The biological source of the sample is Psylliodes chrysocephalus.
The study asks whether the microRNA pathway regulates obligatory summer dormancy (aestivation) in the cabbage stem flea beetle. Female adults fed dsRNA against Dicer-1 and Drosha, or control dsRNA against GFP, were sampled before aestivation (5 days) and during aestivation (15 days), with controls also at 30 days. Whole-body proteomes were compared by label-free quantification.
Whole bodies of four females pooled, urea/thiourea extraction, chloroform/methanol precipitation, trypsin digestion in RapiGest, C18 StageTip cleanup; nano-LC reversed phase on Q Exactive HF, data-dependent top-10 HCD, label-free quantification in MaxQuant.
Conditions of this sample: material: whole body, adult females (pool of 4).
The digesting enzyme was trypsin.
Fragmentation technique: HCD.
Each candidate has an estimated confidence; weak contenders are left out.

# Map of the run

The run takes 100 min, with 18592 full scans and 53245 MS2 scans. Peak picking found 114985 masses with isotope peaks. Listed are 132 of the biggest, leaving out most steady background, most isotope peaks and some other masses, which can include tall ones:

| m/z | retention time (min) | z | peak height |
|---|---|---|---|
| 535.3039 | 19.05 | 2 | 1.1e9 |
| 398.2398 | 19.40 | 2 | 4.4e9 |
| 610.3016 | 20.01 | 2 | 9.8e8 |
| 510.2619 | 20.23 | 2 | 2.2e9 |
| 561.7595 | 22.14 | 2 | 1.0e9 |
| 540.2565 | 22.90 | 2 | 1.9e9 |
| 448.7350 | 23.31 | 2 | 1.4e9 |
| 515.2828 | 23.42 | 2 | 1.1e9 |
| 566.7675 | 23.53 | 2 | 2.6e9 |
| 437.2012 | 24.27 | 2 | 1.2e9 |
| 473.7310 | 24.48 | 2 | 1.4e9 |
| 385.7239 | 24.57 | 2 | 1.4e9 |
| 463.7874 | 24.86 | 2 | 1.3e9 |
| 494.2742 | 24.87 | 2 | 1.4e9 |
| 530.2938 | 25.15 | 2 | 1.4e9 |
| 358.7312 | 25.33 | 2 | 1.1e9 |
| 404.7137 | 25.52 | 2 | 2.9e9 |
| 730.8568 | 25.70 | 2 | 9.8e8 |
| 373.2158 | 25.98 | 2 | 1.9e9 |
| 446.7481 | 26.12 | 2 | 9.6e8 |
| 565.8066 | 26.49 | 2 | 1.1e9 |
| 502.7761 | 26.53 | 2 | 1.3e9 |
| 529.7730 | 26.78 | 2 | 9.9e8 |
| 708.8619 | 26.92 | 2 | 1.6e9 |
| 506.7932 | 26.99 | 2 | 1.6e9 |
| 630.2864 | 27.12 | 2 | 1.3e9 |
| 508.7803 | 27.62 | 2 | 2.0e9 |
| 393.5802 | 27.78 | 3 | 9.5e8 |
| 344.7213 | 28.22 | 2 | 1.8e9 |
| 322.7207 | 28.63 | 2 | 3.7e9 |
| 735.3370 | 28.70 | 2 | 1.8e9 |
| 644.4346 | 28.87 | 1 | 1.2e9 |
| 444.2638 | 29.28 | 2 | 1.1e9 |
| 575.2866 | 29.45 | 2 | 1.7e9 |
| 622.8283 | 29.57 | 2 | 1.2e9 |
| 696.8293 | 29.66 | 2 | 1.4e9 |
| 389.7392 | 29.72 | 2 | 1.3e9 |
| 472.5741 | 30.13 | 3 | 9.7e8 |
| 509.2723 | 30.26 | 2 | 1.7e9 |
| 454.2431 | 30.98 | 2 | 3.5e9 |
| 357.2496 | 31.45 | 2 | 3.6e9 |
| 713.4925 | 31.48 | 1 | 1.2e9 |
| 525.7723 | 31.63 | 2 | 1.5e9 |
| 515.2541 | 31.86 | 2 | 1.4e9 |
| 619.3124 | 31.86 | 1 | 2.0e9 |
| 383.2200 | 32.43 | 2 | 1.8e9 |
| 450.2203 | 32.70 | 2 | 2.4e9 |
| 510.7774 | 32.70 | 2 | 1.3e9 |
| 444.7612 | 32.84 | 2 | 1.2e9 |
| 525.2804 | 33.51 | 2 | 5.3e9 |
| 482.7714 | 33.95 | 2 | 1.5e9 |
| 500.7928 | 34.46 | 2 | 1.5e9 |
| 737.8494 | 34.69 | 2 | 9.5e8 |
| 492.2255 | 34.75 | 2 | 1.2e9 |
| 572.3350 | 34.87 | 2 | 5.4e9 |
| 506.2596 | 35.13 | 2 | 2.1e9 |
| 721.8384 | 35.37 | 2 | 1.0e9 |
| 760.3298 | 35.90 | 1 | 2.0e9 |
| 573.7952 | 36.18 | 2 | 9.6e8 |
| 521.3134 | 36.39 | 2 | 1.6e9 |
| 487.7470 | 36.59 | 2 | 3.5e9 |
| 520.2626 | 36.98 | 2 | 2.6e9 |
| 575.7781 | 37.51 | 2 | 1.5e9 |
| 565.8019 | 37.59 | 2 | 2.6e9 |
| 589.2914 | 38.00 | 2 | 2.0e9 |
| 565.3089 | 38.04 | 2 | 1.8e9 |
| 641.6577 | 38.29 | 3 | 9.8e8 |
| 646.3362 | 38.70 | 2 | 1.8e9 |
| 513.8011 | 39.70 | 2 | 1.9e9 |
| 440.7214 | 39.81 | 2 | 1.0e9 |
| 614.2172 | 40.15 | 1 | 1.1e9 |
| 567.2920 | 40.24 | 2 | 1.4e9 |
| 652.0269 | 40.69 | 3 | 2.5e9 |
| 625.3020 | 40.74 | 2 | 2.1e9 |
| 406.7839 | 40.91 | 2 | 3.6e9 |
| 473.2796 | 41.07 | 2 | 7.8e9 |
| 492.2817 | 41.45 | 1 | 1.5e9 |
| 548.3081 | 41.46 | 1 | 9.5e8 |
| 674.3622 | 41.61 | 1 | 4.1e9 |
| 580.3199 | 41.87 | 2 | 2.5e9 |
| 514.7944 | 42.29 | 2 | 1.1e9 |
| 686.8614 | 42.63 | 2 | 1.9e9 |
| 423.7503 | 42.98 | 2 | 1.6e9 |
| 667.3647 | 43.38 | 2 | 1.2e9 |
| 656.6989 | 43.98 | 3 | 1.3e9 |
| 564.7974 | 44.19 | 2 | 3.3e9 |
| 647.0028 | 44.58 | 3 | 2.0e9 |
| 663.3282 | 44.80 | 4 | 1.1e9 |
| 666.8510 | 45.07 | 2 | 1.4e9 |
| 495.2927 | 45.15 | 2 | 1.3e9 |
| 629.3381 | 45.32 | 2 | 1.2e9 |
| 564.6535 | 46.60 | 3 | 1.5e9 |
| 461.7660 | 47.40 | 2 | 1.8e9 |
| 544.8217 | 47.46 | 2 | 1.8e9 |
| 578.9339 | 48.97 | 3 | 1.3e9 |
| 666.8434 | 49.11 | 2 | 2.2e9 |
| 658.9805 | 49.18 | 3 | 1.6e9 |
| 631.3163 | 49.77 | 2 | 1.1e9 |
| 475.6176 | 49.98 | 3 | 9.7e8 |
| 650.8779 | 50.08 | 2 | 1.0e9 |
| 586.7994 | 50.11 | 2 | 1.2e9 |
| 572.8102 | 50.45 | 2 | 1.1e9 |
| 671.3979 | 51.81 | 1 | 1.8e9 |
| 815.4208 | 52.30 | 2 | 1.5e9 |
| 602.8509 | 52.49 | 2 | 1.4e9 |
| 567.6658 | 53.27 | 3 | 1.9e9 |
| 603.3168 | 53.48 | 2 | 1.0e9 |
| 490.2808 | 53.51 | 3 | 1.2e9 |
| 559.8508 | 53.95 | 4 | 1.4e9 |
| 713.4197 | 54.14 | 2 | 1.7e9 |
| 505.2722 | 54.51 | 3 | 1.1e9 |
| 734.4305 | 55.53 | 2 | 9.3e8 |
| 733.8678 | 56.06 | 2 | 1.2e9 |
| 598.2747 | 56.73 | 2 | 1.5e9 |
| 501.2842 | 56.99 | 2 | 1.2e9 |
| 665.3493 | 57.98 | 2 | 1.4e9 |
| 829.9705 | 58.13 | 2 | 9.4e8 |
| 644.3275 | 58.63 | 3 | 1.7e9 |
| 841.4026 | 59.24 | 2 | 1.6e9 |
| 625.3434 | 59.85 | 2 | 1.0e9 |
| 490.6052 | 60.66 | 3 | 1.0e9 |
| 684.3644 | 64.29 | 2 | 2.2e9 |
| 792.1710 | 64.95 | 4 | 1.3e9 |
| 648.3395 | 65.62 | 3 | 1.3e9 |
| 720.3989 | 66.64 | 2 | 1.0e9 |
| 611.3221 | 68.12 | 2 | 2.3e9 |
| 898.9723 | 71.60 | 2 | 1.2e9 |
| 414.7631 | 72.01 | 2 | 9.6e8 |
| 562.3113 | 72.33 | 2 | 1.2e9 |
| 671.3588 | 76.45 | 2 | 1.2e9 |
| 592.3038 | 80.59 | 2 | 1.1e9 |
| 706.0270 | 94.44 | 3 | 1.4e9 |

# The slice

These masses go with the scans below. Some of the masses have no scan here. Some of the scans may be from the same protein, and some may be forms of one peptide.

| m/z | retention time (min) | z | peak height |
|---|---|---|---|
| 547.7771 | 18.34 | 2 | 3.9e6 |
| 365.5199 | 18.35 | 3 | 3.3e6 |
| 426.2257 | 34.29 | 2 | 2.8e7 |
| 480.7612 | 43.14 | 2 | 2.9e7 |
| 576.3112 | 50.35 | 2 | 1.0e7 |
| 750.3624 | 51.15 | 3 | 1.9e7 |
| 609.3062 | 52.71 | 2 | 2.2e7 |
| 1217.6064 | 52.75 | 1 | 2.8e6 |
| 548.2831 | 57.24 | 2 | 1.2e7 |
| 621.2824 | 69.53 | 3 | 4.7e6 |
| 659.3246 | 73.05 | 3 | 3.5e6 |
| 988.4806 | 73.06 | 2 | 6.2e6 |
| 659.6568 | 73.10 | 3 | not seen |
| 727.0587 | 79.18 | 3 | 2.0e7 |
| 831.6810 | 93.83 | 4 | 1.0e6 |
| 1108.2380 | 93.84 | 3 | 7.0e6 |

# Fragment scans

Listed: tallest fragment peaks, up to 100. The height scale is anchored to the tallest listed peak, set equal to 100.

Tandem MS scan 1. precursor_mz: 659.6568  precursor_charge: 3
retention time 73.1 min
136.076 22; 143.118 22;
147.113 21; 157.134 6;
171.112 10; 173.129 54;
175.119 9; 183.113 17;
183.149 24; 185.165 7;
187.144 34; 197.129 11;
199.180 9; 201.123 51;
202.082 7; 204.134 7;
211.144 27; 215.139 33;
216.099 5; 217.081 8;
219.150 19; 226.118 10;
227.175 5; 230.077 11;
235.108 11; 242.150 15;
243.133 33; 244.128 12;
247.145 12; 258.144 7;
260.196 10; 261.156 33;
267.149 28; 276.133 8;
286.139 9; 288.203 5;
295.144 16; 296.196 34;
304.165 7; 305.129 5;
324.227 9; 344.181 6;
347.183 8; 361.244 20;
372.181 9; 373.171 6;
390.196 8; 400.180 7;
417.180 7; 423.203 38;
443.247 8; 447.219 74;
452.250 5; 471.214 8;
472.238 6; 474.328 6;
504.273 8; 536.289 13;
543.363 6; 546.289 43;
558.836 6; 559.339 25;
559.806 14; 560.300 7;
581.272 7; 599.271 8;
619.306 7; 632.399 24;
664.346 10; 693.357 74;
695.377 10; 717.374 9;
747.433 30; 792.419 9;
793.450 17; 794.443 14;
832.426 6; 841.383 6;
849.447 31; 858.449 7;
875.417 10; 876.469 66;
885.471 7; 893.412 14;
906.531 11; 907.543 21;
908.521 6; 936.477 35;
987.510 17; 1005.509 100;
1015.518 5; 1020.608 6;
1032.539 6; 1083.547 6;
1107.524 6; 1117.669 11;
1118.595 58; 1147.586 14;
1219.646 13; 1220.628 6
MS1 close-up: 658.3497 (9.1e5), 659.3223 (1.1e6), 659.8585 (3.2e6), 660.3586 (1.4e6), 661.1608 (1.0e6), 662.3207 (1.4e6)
Proposed sequence: FFQLQNDFSGVFVGENK picked at isotope +1 (very strong, 99%)
Protein: Terpene synthase (PSYICH_LOCUS5, A0A9P0CH82)
Ions assigned:
- 147.113: y1
- 244.128: y2-17
- 261.156: y2
- 267.149: a2
- 286.139: VGE internal
- 295.144: b2
- 304.165: GVF internal
- 347.183: y6^2+
- 373.171: y3-17
- 390.196: y3
- 400.180: VGEN internal
- 423.203: b3
- 447.219: y4
- 536.289: b4
- 546.289: y5
- 664.346: b5
- 693.357: y6
- 792.419: y7
- 832.426: y8-17
- 849.447: y8
- 893.412: b7
- 936.477: y9
- 1083.547: y10

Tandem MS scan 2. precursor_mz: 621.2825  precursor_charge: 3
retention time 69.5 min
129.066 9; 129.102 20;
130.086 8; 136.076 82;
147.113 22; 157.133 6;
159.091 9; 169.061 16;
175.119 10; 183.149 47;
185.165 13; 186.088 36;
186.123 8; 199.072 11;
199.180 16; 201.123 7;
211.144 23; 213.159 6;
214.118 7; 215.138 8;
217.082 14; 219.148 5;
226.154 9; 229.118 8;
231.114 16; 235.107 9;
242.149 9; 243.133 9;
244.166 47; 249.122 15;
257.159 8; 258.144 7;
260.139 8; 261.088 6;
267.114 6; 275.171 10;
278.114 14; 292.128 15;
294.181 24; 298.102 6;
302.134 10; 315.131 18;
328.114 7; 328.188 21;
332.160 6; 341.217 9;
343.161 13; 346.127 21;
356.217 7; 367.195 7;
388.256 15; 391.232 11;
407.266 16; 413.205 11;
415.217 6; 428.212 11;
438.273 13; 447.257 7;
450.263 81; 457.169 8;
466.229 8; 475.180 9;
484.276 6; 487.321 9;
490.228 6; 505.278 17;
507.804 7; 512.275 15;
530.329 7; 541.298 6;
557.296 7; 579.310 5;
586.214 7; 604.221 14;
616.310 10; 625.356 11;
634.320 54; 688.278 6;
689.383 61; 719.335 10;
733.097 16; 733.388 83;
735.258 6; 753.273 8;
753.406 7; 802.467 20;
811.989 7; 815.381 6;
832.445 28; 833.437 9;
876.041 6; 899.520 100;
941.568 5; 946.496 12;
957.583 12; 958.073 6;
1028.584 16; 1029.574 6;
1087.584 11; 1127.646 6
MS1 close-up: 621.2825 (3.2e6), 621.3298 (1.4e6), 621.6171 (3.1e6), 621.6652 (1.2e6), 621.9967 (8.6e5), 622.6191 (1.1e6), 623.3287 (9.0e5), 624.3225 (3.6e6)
Proposed sequence: EFSEEMYNVVENFPK (very strong, 98%)
Protein: Terpene synthase (PSYICH_LOCUS5, A0A9P0CH82)
Ions assigned:
- 129.102: y1-18
- 130.086: y1-17
- 136.076: immonium Y
- 147.113: y1
- 226.154: y2-18
- 244.166: y2
- 249.122: a2
- 328.188: VVE internal
- 343.161: VEN internal
- 367.195: y6^2+
- 391.232: y3
- 475.180: b4-18
- 490.228: VENF internal
- 505.278: y4
- 604.221: b5-18
- 616.310: y5-18
- 634.320: y5
- 733.388: y6
- 735.258: b6-18
- 753.273: b6
- 832.445: y7
- 946.496: y8

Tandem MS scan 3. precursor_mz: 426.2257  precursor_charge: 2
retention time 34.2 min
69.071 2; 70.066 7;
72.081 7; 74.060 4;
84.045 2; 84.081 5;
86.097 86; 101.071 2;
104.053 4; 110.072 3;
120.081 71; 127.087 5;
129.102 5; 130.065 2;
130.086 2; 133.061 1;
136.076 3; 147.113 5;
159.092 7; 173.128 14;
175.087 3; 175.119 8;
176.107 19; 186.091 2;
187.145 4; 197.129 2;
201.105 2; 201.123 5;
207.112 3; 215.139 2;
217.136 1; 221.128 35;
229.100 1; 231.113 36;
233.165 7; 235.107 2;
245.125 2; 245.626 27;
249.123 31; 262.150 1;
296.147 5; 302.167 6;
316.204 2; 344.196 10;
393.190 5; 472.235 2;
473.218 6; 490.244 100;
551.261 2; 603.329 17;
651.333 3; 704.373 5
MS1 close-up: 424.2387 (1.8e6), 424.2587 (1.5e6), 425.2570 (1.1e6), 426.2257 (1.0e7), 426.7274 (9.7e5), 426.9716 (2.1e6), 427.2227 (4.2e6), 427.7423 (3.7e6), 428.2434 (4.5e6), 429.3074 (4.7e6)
Proposed sequence: FTIPMSR (very strong, 99%)
Protein: Terpene synthase (PSYICH_LOCUS5, A0A9P0CH82)
Ions assigned:
- 70.066: immonium P
- 74.060: immonium T
- 86.097: immonium L/I
- 104.053: immonium M
- 120.081: immonium F
- 175.119: y1
- 187.145: TI-28 internal
- 197.129: TI-18 internal
- 201.105: PM-28 internal
- 215.139: TI internal
- 221.128: a2
- 229.100: PM internal
- 231.113: b2-18
- 245.125: y2-17
- 245.626: y4^2+
- 249.123: b2
- 262.150: y2
- 302.167: y5^2+
- 344.196: b3-18
- 393.190: y3
- 472.235: y4-18
- 473.218: y4-17
- 490.244: y4
- 603.329: y5
- 704.373: y6

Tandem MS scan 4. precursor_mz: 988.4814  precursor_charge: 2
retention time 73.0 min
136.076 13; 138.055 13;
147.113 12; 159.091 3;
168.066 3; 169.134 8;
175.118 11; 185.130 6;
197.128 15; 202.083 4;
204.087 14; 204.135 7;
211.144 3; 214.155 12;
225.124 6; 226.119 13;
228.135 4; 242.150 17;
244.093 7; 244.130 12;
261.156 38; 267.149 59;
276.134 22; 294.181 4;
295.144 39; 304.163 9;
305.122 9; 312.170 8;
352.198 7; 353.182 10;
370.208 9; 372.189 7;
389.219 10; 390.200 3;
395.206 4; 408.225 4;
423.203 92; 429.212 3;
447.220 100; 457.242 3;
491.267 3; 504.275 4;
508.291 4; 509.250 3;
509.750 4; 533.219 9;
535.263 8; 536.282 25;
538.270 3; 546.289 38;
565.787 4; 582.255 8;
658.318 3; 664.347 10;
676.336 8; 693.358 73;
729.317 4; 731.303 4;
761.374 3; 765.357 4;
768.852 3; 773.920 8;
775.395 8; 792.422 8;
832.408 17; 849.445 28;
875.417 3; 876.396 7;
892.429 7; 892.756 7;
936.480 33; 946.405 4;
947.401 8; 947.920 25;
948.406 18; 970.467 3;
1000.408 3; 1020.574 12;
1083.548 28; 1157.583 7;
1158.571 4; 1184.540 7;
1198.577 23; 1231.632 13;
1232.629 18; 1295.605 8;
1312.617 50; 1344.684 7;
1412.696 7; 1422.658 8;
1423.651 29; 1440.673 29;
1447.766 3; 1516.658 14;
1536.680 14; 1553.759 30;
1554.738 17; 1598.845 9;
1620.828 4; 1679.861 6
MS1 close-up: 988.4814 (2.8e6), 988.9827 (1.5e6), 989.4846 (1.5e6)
Proposed sequence: FFQLQNDFSGVFVGENK (very strong, 99%)
Protein: Terpene synthase (PSYICH_LOCUS5, A0A9P0CH82)
Ions assigned:
- 147.113: y1
- 214.155: QL-28 internal
- 242.150: QL internal
- 244.093: EN internal
- 244.130: y2-17
- 261.156: y2
- 267.149: a2
- 276.134: FQ internal
- 295.144: b2
- 304.163: GVF internal
- 370.208: QLQ internal
- 372.189: y3-18
- 389.219: FQL internal
- 390.200: y3
- 395.206: a3
- 423.203: b3
- 429.212: y4-18
- 447.220: y4
- 508.291: a4
- 536.282: b4
- 546.289: y5
- 664.347: b5
- 676.336: y6-17
- 693.358: y6
- 775.395: y7-17
- 792.422: y7
- 849.445: y8
- 876.396: b7-17
- 936.480: y9
- 1083.548: y10
- 1184.540: b10
- 1198.577: y11
- 1295.605: y12-17
- 1312.617: y12
- 1422.658: y13-18
- 1423.651: y13-17
- 1440.673: y13
- 1553.759: y14

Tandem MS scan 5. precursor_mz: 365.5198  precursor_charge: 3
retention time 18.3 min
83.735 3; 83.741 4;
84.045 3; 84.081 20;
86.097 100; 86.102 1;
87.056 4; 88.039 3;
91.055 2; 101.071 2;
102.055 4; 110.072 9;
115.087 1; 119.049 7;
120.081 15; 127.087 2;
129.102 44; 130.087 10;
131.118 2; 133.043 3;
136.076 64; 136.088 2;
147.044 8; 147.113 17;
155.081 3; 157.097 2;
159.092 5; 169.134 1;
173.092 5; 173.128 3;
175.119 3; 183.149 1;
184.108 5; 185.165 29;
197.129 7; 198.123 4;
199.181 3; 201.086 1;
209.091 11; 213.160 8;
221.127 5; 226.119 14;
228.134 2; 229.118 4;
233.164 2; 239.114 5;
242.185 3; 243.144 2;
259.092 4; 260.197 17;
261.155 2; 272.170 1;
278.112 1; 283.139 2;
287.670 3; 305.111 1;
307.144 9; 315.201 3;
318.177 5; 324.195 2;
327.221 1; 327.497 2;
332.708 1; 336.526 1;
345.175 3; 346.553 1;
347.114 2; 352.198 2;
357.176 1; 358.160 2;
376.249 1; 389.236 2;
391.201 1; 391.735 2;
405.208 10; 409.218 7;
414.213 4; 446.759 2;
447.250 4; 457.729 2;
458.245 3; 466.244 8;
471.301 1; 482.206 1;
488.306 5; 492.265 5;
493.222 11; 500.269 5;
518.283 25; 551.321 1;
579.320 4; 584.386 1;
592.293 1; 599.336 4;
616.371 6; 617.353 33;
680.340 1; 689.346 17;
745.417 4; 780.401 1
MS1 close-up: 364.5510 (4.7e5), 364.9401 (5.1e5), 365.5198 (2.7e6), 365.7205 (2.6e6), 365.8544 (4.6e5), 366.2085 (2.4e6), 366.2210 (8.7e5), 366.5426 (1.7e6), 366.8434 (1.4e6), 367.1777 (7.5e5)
Proposed sequence: YNKPVWC[Carbamidomethyl]K (very strong, 99%)
Protein: Terpene synthase (PSYICH_LOCUS5, A0A9P0CH82)
Ions assigned:
- 84.081: immonium K-17
- 87.056: immonium N
- 129.102: y1-18
- 130.087: y1-17
- 133.043: immonium C(cam)
- 136.076: immonium Y
- 147.113: y1
- 159.092: immonium W
- 278.112: b2
- 307.144: y2
- 345.175: y5^2+
- 409.218: y6^2+
- 457.729: y7-17^2+
- 466.244: y7^2+
- 493.222: y3
- 592.293: y4
- 689.346: y5

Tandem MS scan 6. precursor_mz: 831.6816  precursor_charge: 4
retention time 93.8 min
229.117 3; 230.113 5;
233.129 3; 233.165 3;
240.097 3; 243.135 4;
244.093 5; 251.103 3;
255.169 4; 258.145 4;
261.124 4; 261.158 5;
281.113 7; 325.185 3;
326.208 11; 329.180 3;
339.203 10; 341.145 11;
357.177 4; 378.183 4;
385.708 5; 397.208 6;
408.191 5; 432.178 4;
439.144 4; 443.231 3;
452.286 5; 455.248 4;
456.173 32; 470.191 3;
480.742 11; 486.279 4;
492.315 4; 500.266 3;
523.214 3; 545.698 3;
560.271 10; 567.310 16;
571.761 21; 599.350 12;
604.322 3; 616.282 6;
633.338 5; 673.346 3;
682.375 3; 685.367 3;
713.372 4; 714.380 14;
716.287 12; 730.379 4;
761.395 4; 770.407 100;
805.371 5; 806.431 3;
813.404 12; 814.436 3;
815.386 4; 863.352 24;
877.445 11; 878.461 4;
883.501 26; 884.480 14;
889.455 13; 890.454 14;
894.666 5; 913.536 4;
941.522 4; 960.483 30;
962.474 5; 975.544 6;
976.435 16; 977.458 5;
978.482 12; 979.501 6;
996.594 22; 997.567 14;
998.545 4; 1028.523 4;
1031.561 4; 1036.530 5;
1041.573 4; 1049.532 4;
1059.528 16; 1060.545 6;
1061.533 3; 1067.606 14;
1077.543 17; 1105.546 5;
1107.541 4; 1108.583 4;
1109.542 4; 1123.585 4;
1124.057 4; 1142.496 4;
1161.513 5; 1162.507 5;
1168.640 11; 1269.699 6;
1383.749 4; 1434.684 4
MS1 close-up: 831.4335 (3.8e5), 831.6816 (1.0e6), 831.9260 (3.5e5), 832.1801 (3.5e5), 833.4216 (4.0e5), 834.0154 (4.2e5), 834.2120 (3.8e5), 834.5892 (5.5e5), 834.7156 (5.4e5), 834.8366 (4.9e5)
Proposed sequence: FPQLLDYTVPNEDPYFLTTALIPLYSYK picked at isotope +2 (very strong, 98%)
Protein: Terpene synthase (PSYICH_LOCUS5, A0A9P0CH82)
Ions assigned:
- 339.203: PQL internal
- 341.145: PNE internal
- 385.708: y6^2+
- 397.208: y3
- 408.191: PYF internal
- 452.286: PQLL internal
- 456.173: PNED internal
- 486.279: b4
- 523.214: DPYF internal
- 560.271: y4
- 567.310: PQLLD internal
- 599.350: b5
- 673.346: y5
- 714.380: b6
- 716.287: PNEDPY internal
- 730.379: PQLLDY internal
- 770.407: y6
- 877.445: b7
- 883.501: y7
- 960.483: b8-18
- 978.482: b8
- 996.594: y8
- 1060.545: b9-17
- 1067.606: y9
- 1077.543: b9
- 1168.640: y10
- 1269.699: y11

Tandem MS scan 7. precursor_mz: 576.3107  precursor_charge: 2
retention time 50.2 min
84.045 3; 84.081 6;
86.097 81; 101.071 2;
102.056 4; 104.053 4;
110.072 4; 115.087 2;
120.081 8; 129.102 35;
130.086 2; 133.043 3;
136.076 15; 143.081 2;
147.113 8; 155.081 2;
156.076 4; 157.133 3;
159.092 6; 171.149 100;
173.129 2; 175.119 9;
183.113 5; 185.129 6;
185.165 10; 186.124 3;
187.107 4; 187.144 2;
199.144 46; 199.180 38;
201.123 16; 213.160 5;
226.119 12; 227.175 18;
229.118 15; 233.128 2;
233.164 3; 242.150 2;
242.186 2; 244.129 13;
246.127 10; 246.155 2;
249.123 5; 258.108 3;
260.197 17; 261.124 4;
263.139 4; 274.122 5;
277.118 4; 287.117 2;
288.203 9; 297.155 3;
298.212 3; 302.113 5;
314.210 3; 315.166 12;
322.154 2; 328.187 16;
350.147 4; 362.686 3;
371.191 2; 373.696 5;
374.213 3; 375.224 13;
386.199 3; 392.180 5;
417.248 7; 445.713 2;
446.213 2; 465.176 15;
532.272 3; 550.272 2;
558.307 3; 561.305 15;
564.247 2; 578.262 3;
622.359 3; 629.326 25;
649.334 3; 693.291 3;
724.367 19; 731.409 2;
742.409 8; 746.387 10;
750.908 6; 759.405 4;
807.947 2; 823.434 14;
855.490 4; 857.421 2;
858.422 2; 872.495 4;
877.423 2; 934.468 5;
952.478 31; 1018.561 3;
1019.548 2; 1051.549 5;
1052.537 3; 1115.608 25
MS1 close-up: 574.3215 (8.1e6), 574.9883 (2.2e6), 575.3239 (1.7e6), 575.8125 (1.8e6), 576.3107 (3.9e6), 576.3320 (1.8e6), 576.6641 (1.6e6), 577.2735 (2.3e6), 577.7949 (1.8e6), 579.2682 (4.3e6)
Proposed sequence: VVEVYWDLK picked at isotope +1 (very strong, 99%)
Protein: Terpene synthase (PSYICH_LOCUS5, A0A9P0CH82)
Ions assigned:
- 84.045: immonium E-18
- 84.081: immonium K-17
- 86.097: immonium L/I
- 102.056: immonium E
- 129.102: y1-18
- 130.086: y1-17
- 136.076: immonium Y
- 147.113: y1
- 159.092: immonium W
- 171.149: a2
- 199.144: b2
- 201.123: VE-28 internal
- 229.118: VE internal
- 242.186: y2-18
- 260.197: y2
- 263.139: VY internal
- 302.113: WD internal
- 322.154: YW-28 internal
- 328.187: b3
- 350.147: YW internal
- 362.686: y5^2+
- 375.224: y3
- 392.180: EVY internal
- 465.176: YWD internal
- 561.305: y4
- 564.247: VYWD internal
- 578.262: EVYW internal
- 724.367: y5
- 823.434: y6
- 934.468: y7-18
- 952.478: y7
- 1051.549: y8

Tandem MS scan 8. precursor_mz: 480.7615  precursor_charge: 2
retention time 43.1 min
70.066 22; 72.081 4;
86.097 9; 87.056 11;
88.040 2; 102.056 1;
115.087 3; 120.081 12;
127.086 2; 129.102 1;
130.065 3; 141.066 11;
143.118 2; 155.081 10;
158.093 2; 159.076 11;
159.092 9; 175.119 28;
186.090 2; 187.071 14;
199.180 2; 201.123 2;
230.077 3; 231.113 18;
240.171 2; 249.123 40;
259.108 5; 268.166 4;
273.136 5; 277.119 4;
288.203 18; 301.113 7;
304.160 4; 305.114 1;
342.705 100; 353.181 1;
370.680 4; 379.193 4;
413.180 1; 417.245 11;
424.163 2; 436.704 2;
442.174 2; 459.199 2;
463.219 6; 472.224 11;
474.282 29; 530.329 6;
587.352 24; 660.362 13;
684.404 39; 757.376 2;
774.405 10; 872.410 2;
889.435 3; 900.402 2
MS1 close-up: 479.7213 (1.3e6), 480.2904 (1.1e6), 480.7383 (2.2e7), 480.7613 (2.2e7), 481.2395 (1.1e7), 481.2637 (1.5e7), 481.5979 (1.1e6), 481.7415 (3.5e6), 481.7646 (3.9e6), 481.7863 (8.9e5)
Proposed sequence: EFPGLLER (very strong, 99%)
Protein: Terpene synthase (PSYICH_LOCUS5, A0A9P0CH82)
Ions assigned:
- 70.066: immonium P
- 86.097: immonium L/I
- 102.056: a1
- 120.081: immonium F
- 127.086: PG-28 internal
- 155.081: PG internal
- 158.093: y1-17
- 175.119: y1
- 249.123: a2
- 259.108: b2-18
- 268.166: PGL internal
- 277.119: b2
- 304.160: y2
- 342.705: y6^2+
- 413.180: b4-18
- 417.245: y3
- 530.329: y4
- 587.352: y5
- 684.404: y6
Probably co-isolated: ADNWWLR (2+), giving b2 187.071, y2 288.203, b3 301.113, y3 474.282, y4 660.362, y5 774.405, y6 889.435

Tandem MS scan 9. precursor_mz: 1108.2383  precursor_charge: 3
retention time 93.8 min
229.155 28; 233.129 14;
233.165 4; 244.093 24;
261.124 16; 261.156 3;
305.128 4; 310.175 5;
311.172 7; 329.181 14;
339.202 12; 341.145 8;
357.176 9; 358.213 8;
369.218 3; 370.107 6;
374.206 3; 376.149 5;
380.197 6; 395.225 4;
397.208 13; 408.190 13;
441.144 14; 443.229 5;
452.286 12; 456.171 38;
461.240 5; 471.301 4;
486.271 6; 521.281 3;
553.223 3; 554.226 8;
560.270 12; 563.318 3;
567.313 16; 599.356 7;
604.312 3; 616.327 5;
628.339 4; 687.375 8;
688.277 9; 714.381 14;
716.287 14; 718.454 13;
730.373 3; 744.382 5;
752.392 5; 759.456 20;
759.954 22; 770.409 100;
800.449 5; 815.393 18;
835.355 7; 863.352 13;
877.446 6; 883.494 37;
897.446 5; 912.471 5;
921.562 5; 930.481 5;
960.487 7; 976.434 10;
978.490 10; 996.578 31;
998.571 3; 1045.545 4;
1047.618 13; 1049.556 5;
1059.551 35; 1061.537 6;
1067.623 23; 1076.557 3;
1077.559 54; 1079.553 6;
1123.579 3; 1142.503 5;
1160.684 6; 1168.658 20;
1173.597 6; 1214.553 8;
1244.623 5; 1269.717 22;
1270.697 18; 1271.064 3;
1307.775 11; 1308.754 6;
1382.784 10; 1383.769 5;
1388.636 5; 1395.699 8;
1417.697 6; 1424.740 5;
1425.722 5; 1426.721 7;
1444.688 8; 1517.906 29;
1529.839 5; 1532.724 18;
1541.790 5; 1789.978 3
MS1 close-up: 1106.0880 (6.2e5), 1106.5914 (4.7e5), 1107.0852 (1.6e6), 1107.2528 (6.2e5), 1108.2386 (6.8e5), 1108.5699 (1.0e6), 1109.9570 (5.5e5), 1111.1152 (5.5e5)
Proposed sequence: FPQLLDYTVPNEDPYFLTTALIPLYSYK picked at isotope +1 (very strong, 98%)
Protein: Terpene synthase (PSYICH_LOCUS5, A0A9P0CH82)
Ions assigned:
- 233.129: PY-28 internal
- 244.093: NE internal
- 261.124: PY internal
- 310.175: y2
- 311.172: VPN internal
- 339.202: PQL internal
- 341.145: PNE internal
- 374.206: PLY internal
- 376.149: DPY internal
- 397.208: y3
- 408.190: PYF internal
- 452.286: PQLL internal
- 456.171: PNED internal
- 461.240: YTVP internal
- 486.271: b4
- 553.223: PNEDP internal
- 554.226: PNEDP internal isotope
- 560.270: y4
- 567.313: PQLLD internal
- 599.356: b5
- 714.381: b6
- 716.287: PNEDPY internal
- 730.373: PQLLDY internal
- 752.392: y6-18
- 770.409: y6
- 877.446: b7
- 883.494: y7
- 960.487: b8-18
- 978.490: b8
- 996.578: y8
- 1059.551: b9-18
- 1067.623: y9
- 1077.559: b9
- 1168.658: y10
- 1269.717: y11
- 1382.784: y12
- 1417.697: b12
- 1532.724: b13
- 1789.978: y15

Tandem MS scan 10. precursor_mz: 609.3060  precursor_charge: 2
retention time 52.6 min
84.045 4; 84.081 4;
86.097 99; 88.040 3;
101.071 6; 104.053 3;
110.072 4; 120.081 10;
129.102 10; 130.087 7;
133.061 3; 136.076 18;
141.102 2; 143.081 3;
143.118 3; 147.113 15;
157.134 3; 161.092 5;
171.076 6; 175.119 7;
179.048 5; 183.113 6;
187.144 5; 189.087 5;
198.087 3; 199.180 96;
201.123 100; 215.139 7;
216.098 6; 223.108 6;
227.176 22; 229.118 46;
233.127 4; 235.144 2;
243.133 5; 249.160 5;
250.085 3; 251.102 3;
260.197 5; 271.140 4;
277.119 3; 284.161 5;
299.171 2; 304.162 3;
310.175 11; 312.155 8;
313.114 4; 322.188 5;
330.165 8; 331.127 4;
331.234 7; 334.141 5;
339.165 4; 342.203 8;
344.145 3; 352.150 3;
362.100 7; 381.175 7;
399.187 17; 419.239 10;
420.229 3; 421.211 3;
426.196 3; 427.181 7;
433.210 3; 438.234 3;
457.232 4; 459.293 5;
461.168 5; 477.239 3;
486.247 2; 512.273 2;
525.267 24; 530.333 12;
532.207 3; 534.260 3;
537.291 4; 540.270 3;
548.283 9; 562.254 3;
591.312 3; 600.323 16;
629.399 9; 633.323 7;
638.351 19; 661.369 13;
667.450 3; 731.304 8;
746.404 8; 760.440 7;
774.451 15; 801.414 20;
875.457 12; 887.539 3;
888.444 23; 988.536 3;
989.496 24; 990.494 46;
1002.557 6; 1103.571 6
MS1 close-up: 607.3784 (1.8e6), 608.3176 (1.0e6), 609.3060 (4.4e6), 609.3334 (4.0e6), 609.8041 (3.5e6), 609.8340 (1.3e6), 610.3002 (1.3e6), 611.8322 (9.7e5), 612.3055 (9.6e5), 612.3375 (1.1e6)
Proposed sequence: DLTSYISQYK (very strong, 99%)
Protein: Terpene synthase (PSYICH_LOCUS5, A0A9P0CH82)
Ions assigned:
- 84.045: immonium Q-17
- 84.081: immonium K-17
- 86.097: immonium L/I
- 88.040: a1
- 101.071: immonium Q
- 129.102: y1-18
- 130.087: y1-17
- 136.076: immonium Y
- 147.113: y1
- 161.092: TS-28 internal
- 171.076: TS-18 internal
- 187.144: LT-28 internal
- 189.087: TS internal
- 198.087: SQ-18 internal
- 201.123: a2
- 215.139: LT internal
- 216.098: SQ internal
- 223.108: SY-28 internal
- 229.118: b2
- 251.102: SY internal
- 310.175: y2
- 312.155: b3-18
- 330.165: b3
- 334.141: TSY-18 internal
- 352.150: TSY internal
- 399.187: b4-18
- 421.211: y3-17
- 438.234: y3
- 486.247: y8-18^2+
- 525.267: y4
- 562.254: b5-18
- 638.351: y5
- 801.414: y6
- 888.444: y7
- 989.496: y8
Probably co-isolated: LIDDMVAQAIK (2+), giving b2 227.176, y2 260.197, y3 331.234, b3 342.203, b4 457.232, y4 459.293, y5 530.333, y6 629.399, y7 760.440, y9 990.494, y10 1103.571

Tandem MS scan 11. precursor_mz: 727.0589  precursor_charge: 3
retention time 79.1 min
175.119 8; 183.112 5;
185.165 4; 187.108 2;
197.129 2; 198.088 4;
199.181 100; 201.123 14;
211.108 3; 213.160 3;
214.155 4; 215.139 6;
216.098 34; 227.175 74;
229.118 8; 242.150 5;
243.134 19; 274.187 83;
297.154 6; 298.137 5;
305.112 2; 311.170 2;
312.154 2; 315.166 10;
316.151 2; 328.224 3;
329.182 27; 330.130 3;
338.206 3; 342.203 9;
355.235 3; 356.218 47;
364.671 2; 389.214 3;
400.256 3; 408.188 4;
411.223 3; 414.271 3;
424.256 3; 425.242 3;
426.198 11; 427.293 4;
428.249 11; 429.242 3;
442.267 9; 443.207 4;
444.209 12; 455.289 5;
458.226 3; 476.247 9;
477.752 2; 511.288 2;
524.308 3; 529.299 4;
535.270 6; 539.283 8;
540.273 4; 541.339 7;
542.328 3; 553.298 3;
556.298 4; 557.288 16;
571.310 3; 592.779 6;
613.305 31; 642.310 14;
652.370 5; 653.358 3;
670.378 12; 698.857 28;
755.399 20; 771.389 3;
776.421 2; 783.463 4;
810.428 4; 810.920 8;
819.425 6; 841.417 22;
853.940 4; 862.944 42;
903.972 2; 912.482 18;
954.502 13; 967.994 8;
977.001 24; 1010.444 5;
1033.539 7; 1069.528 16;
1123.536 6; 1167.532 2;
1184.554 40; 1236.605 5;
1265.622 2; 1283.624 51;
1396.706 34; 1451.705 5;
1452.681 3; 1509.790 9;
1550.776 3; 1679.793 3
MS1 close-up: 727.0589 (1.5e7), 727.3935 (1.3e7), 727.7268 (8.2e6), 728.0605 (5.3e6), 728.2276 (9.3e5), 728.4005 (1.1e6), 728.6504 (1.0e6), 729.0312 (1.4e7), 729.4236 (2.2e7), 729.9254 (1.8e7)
Proposed sequence: ILEVSQIIVDDIIDHSDVR (very strong, 99%)
Protein: Terpene synthase (PSYICH_LOCUS5, A0A9P0CH82)
Ions assigned:
- 175.119: y1
- 185.165: IV-28 internal
- 187.108: VS internal
- 198.088: SQ-18 internal
- 199.181: a2
- 201.123: EV-28 internal
- 211.108: EV-18 internal
- 213.160: IV internal
- 214.155: QI-28 internal
- 215.139: LE-28 internal
- 216.098: SQ internal
- 227.175: b2
- 229.118: EV internal
- 242.150: QI internal
- 243.134: LE internal
- 274.187: y2
- 297.154: VSQ-18 internal
- 298.137: EVS-18 internal
- 311.170: SQI-18 internal
- 315.166: VSQ internal
- 316.151: EVS internal
- 328.224: a3
- 329.182: SQI internal
- 330.130: VDD internal
- 338.206: b3-18
- 342.203: LEV internal
- 355.235: QII internal
- 356.218: b3
- 364.671: y6^2+
- 389.214: y3
- 427.293: a4
- 428.249: VSQI internal
- 442.267: SQII internal
- 444.209: EVSQ internal
- 455.289: b4
- 476.247: y4
- 477.752: y8^2+
- 524.308: b5-18
- 535.270: y9^2+
- 592.779: y10^2+
- 613.305: y5
- 642.310: y11^2+
- 652.370: b6-18
- 670.378: b6
- 698.857: y12^2+
- 755.399: y13^2+
- 783.463: b7
- 810.428: y14-18^2+
- 810.920: y14-17^2+
- 819.425: y14^2+
- 841.417: y7
- 853.940: y15-18^2+
- 862.944: y15^2+
- 903.972: y16-17^2+
- 912.482: y16^2+
- 954.502: y8
- 967.994: y17-18^2+
- 977.001: y17^2+
- 1033.539: y18^2+
- 1069.528: y9
- 1167.532: y10-17
- 1184.554: y10
- 1265.622: y11-18
- 1283.624: y11
- 1396.706: y12
- 1509.790: y13

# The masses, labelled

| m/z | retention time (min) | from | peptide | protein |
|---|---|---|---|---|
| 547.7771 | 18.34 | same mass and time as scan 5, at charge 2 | YNKPVWC[Carbamidomethyl]K | Terpene synthase (A0A9P0CH82) |
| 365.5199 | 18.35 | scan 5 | YNKPVWC[Carbamidomethyl]K | Terpene synthase (A0A9P0CH82) |
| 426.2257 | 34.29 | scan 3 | FTIPMSR | Terpene synthase (A0A9P0CH82) |
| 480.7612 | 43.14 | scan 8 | EFPGLLER | Terpene synthase (A0A9P0CH82) |
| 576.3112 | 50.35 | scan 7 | VVEVYWDLK picked at isotope +1 | Terpene synthase (A0A9P0CH82) |
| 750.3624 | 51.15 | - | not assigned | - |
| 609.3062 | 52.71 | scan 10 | DLTSYISQYK | Terpene synthase (A0A9P0CH82) |
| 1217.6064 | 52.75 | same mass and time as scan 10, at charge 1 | DLTSYISQYK | Terpene synthase (A0A9P0CH82) |
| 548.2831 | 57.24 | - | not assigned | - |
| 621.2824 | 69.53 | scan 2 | EFSEEMYNVVENFPK | Terpene synthase (A0A9P0CH82) |
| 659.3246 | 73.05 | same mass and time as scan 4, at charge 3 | FFQLQNDFSGVFVGENK | Terpene synthase (A0A9P0CH82) |
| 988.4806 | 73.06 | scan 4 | FFQLQNDFSGVFVGENK | Terpene synthase (A0A9P0CH82) |
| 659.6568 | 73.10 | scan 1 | FFQLQNDFSGVFVGENK picked at isotope +1 | Terpene synthase (A0A9P0CH82) |
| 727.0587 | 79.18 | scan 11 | ILEVSQIIVDDIIDHSDVR | Terpene synthase (A0A9P0CH82) |
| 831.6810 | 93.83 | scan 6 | FPQLLDYTVPNEDPYFLTTALIPLYSYK picked at isotope +2 | Terpene synthase (A0A9P0CH82) |
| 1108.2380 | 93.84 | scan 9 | FPQLLDYTVPNEDPYFLTTALIPLYSYK picked at isotope +1 | Terpene synthase (A0A9P0CH82) |

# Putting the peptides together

- Scans 1, 2, 3, 4, 5, 6, 7, 8, 9, 10 and 11: 9 peptides of Terpene synthase (PSYICH_LOCUS5, A0A9P0CH82). These scans cover residues 61-106, 131-157, 261-284, 331-339 and 350-364 of its 385 residues.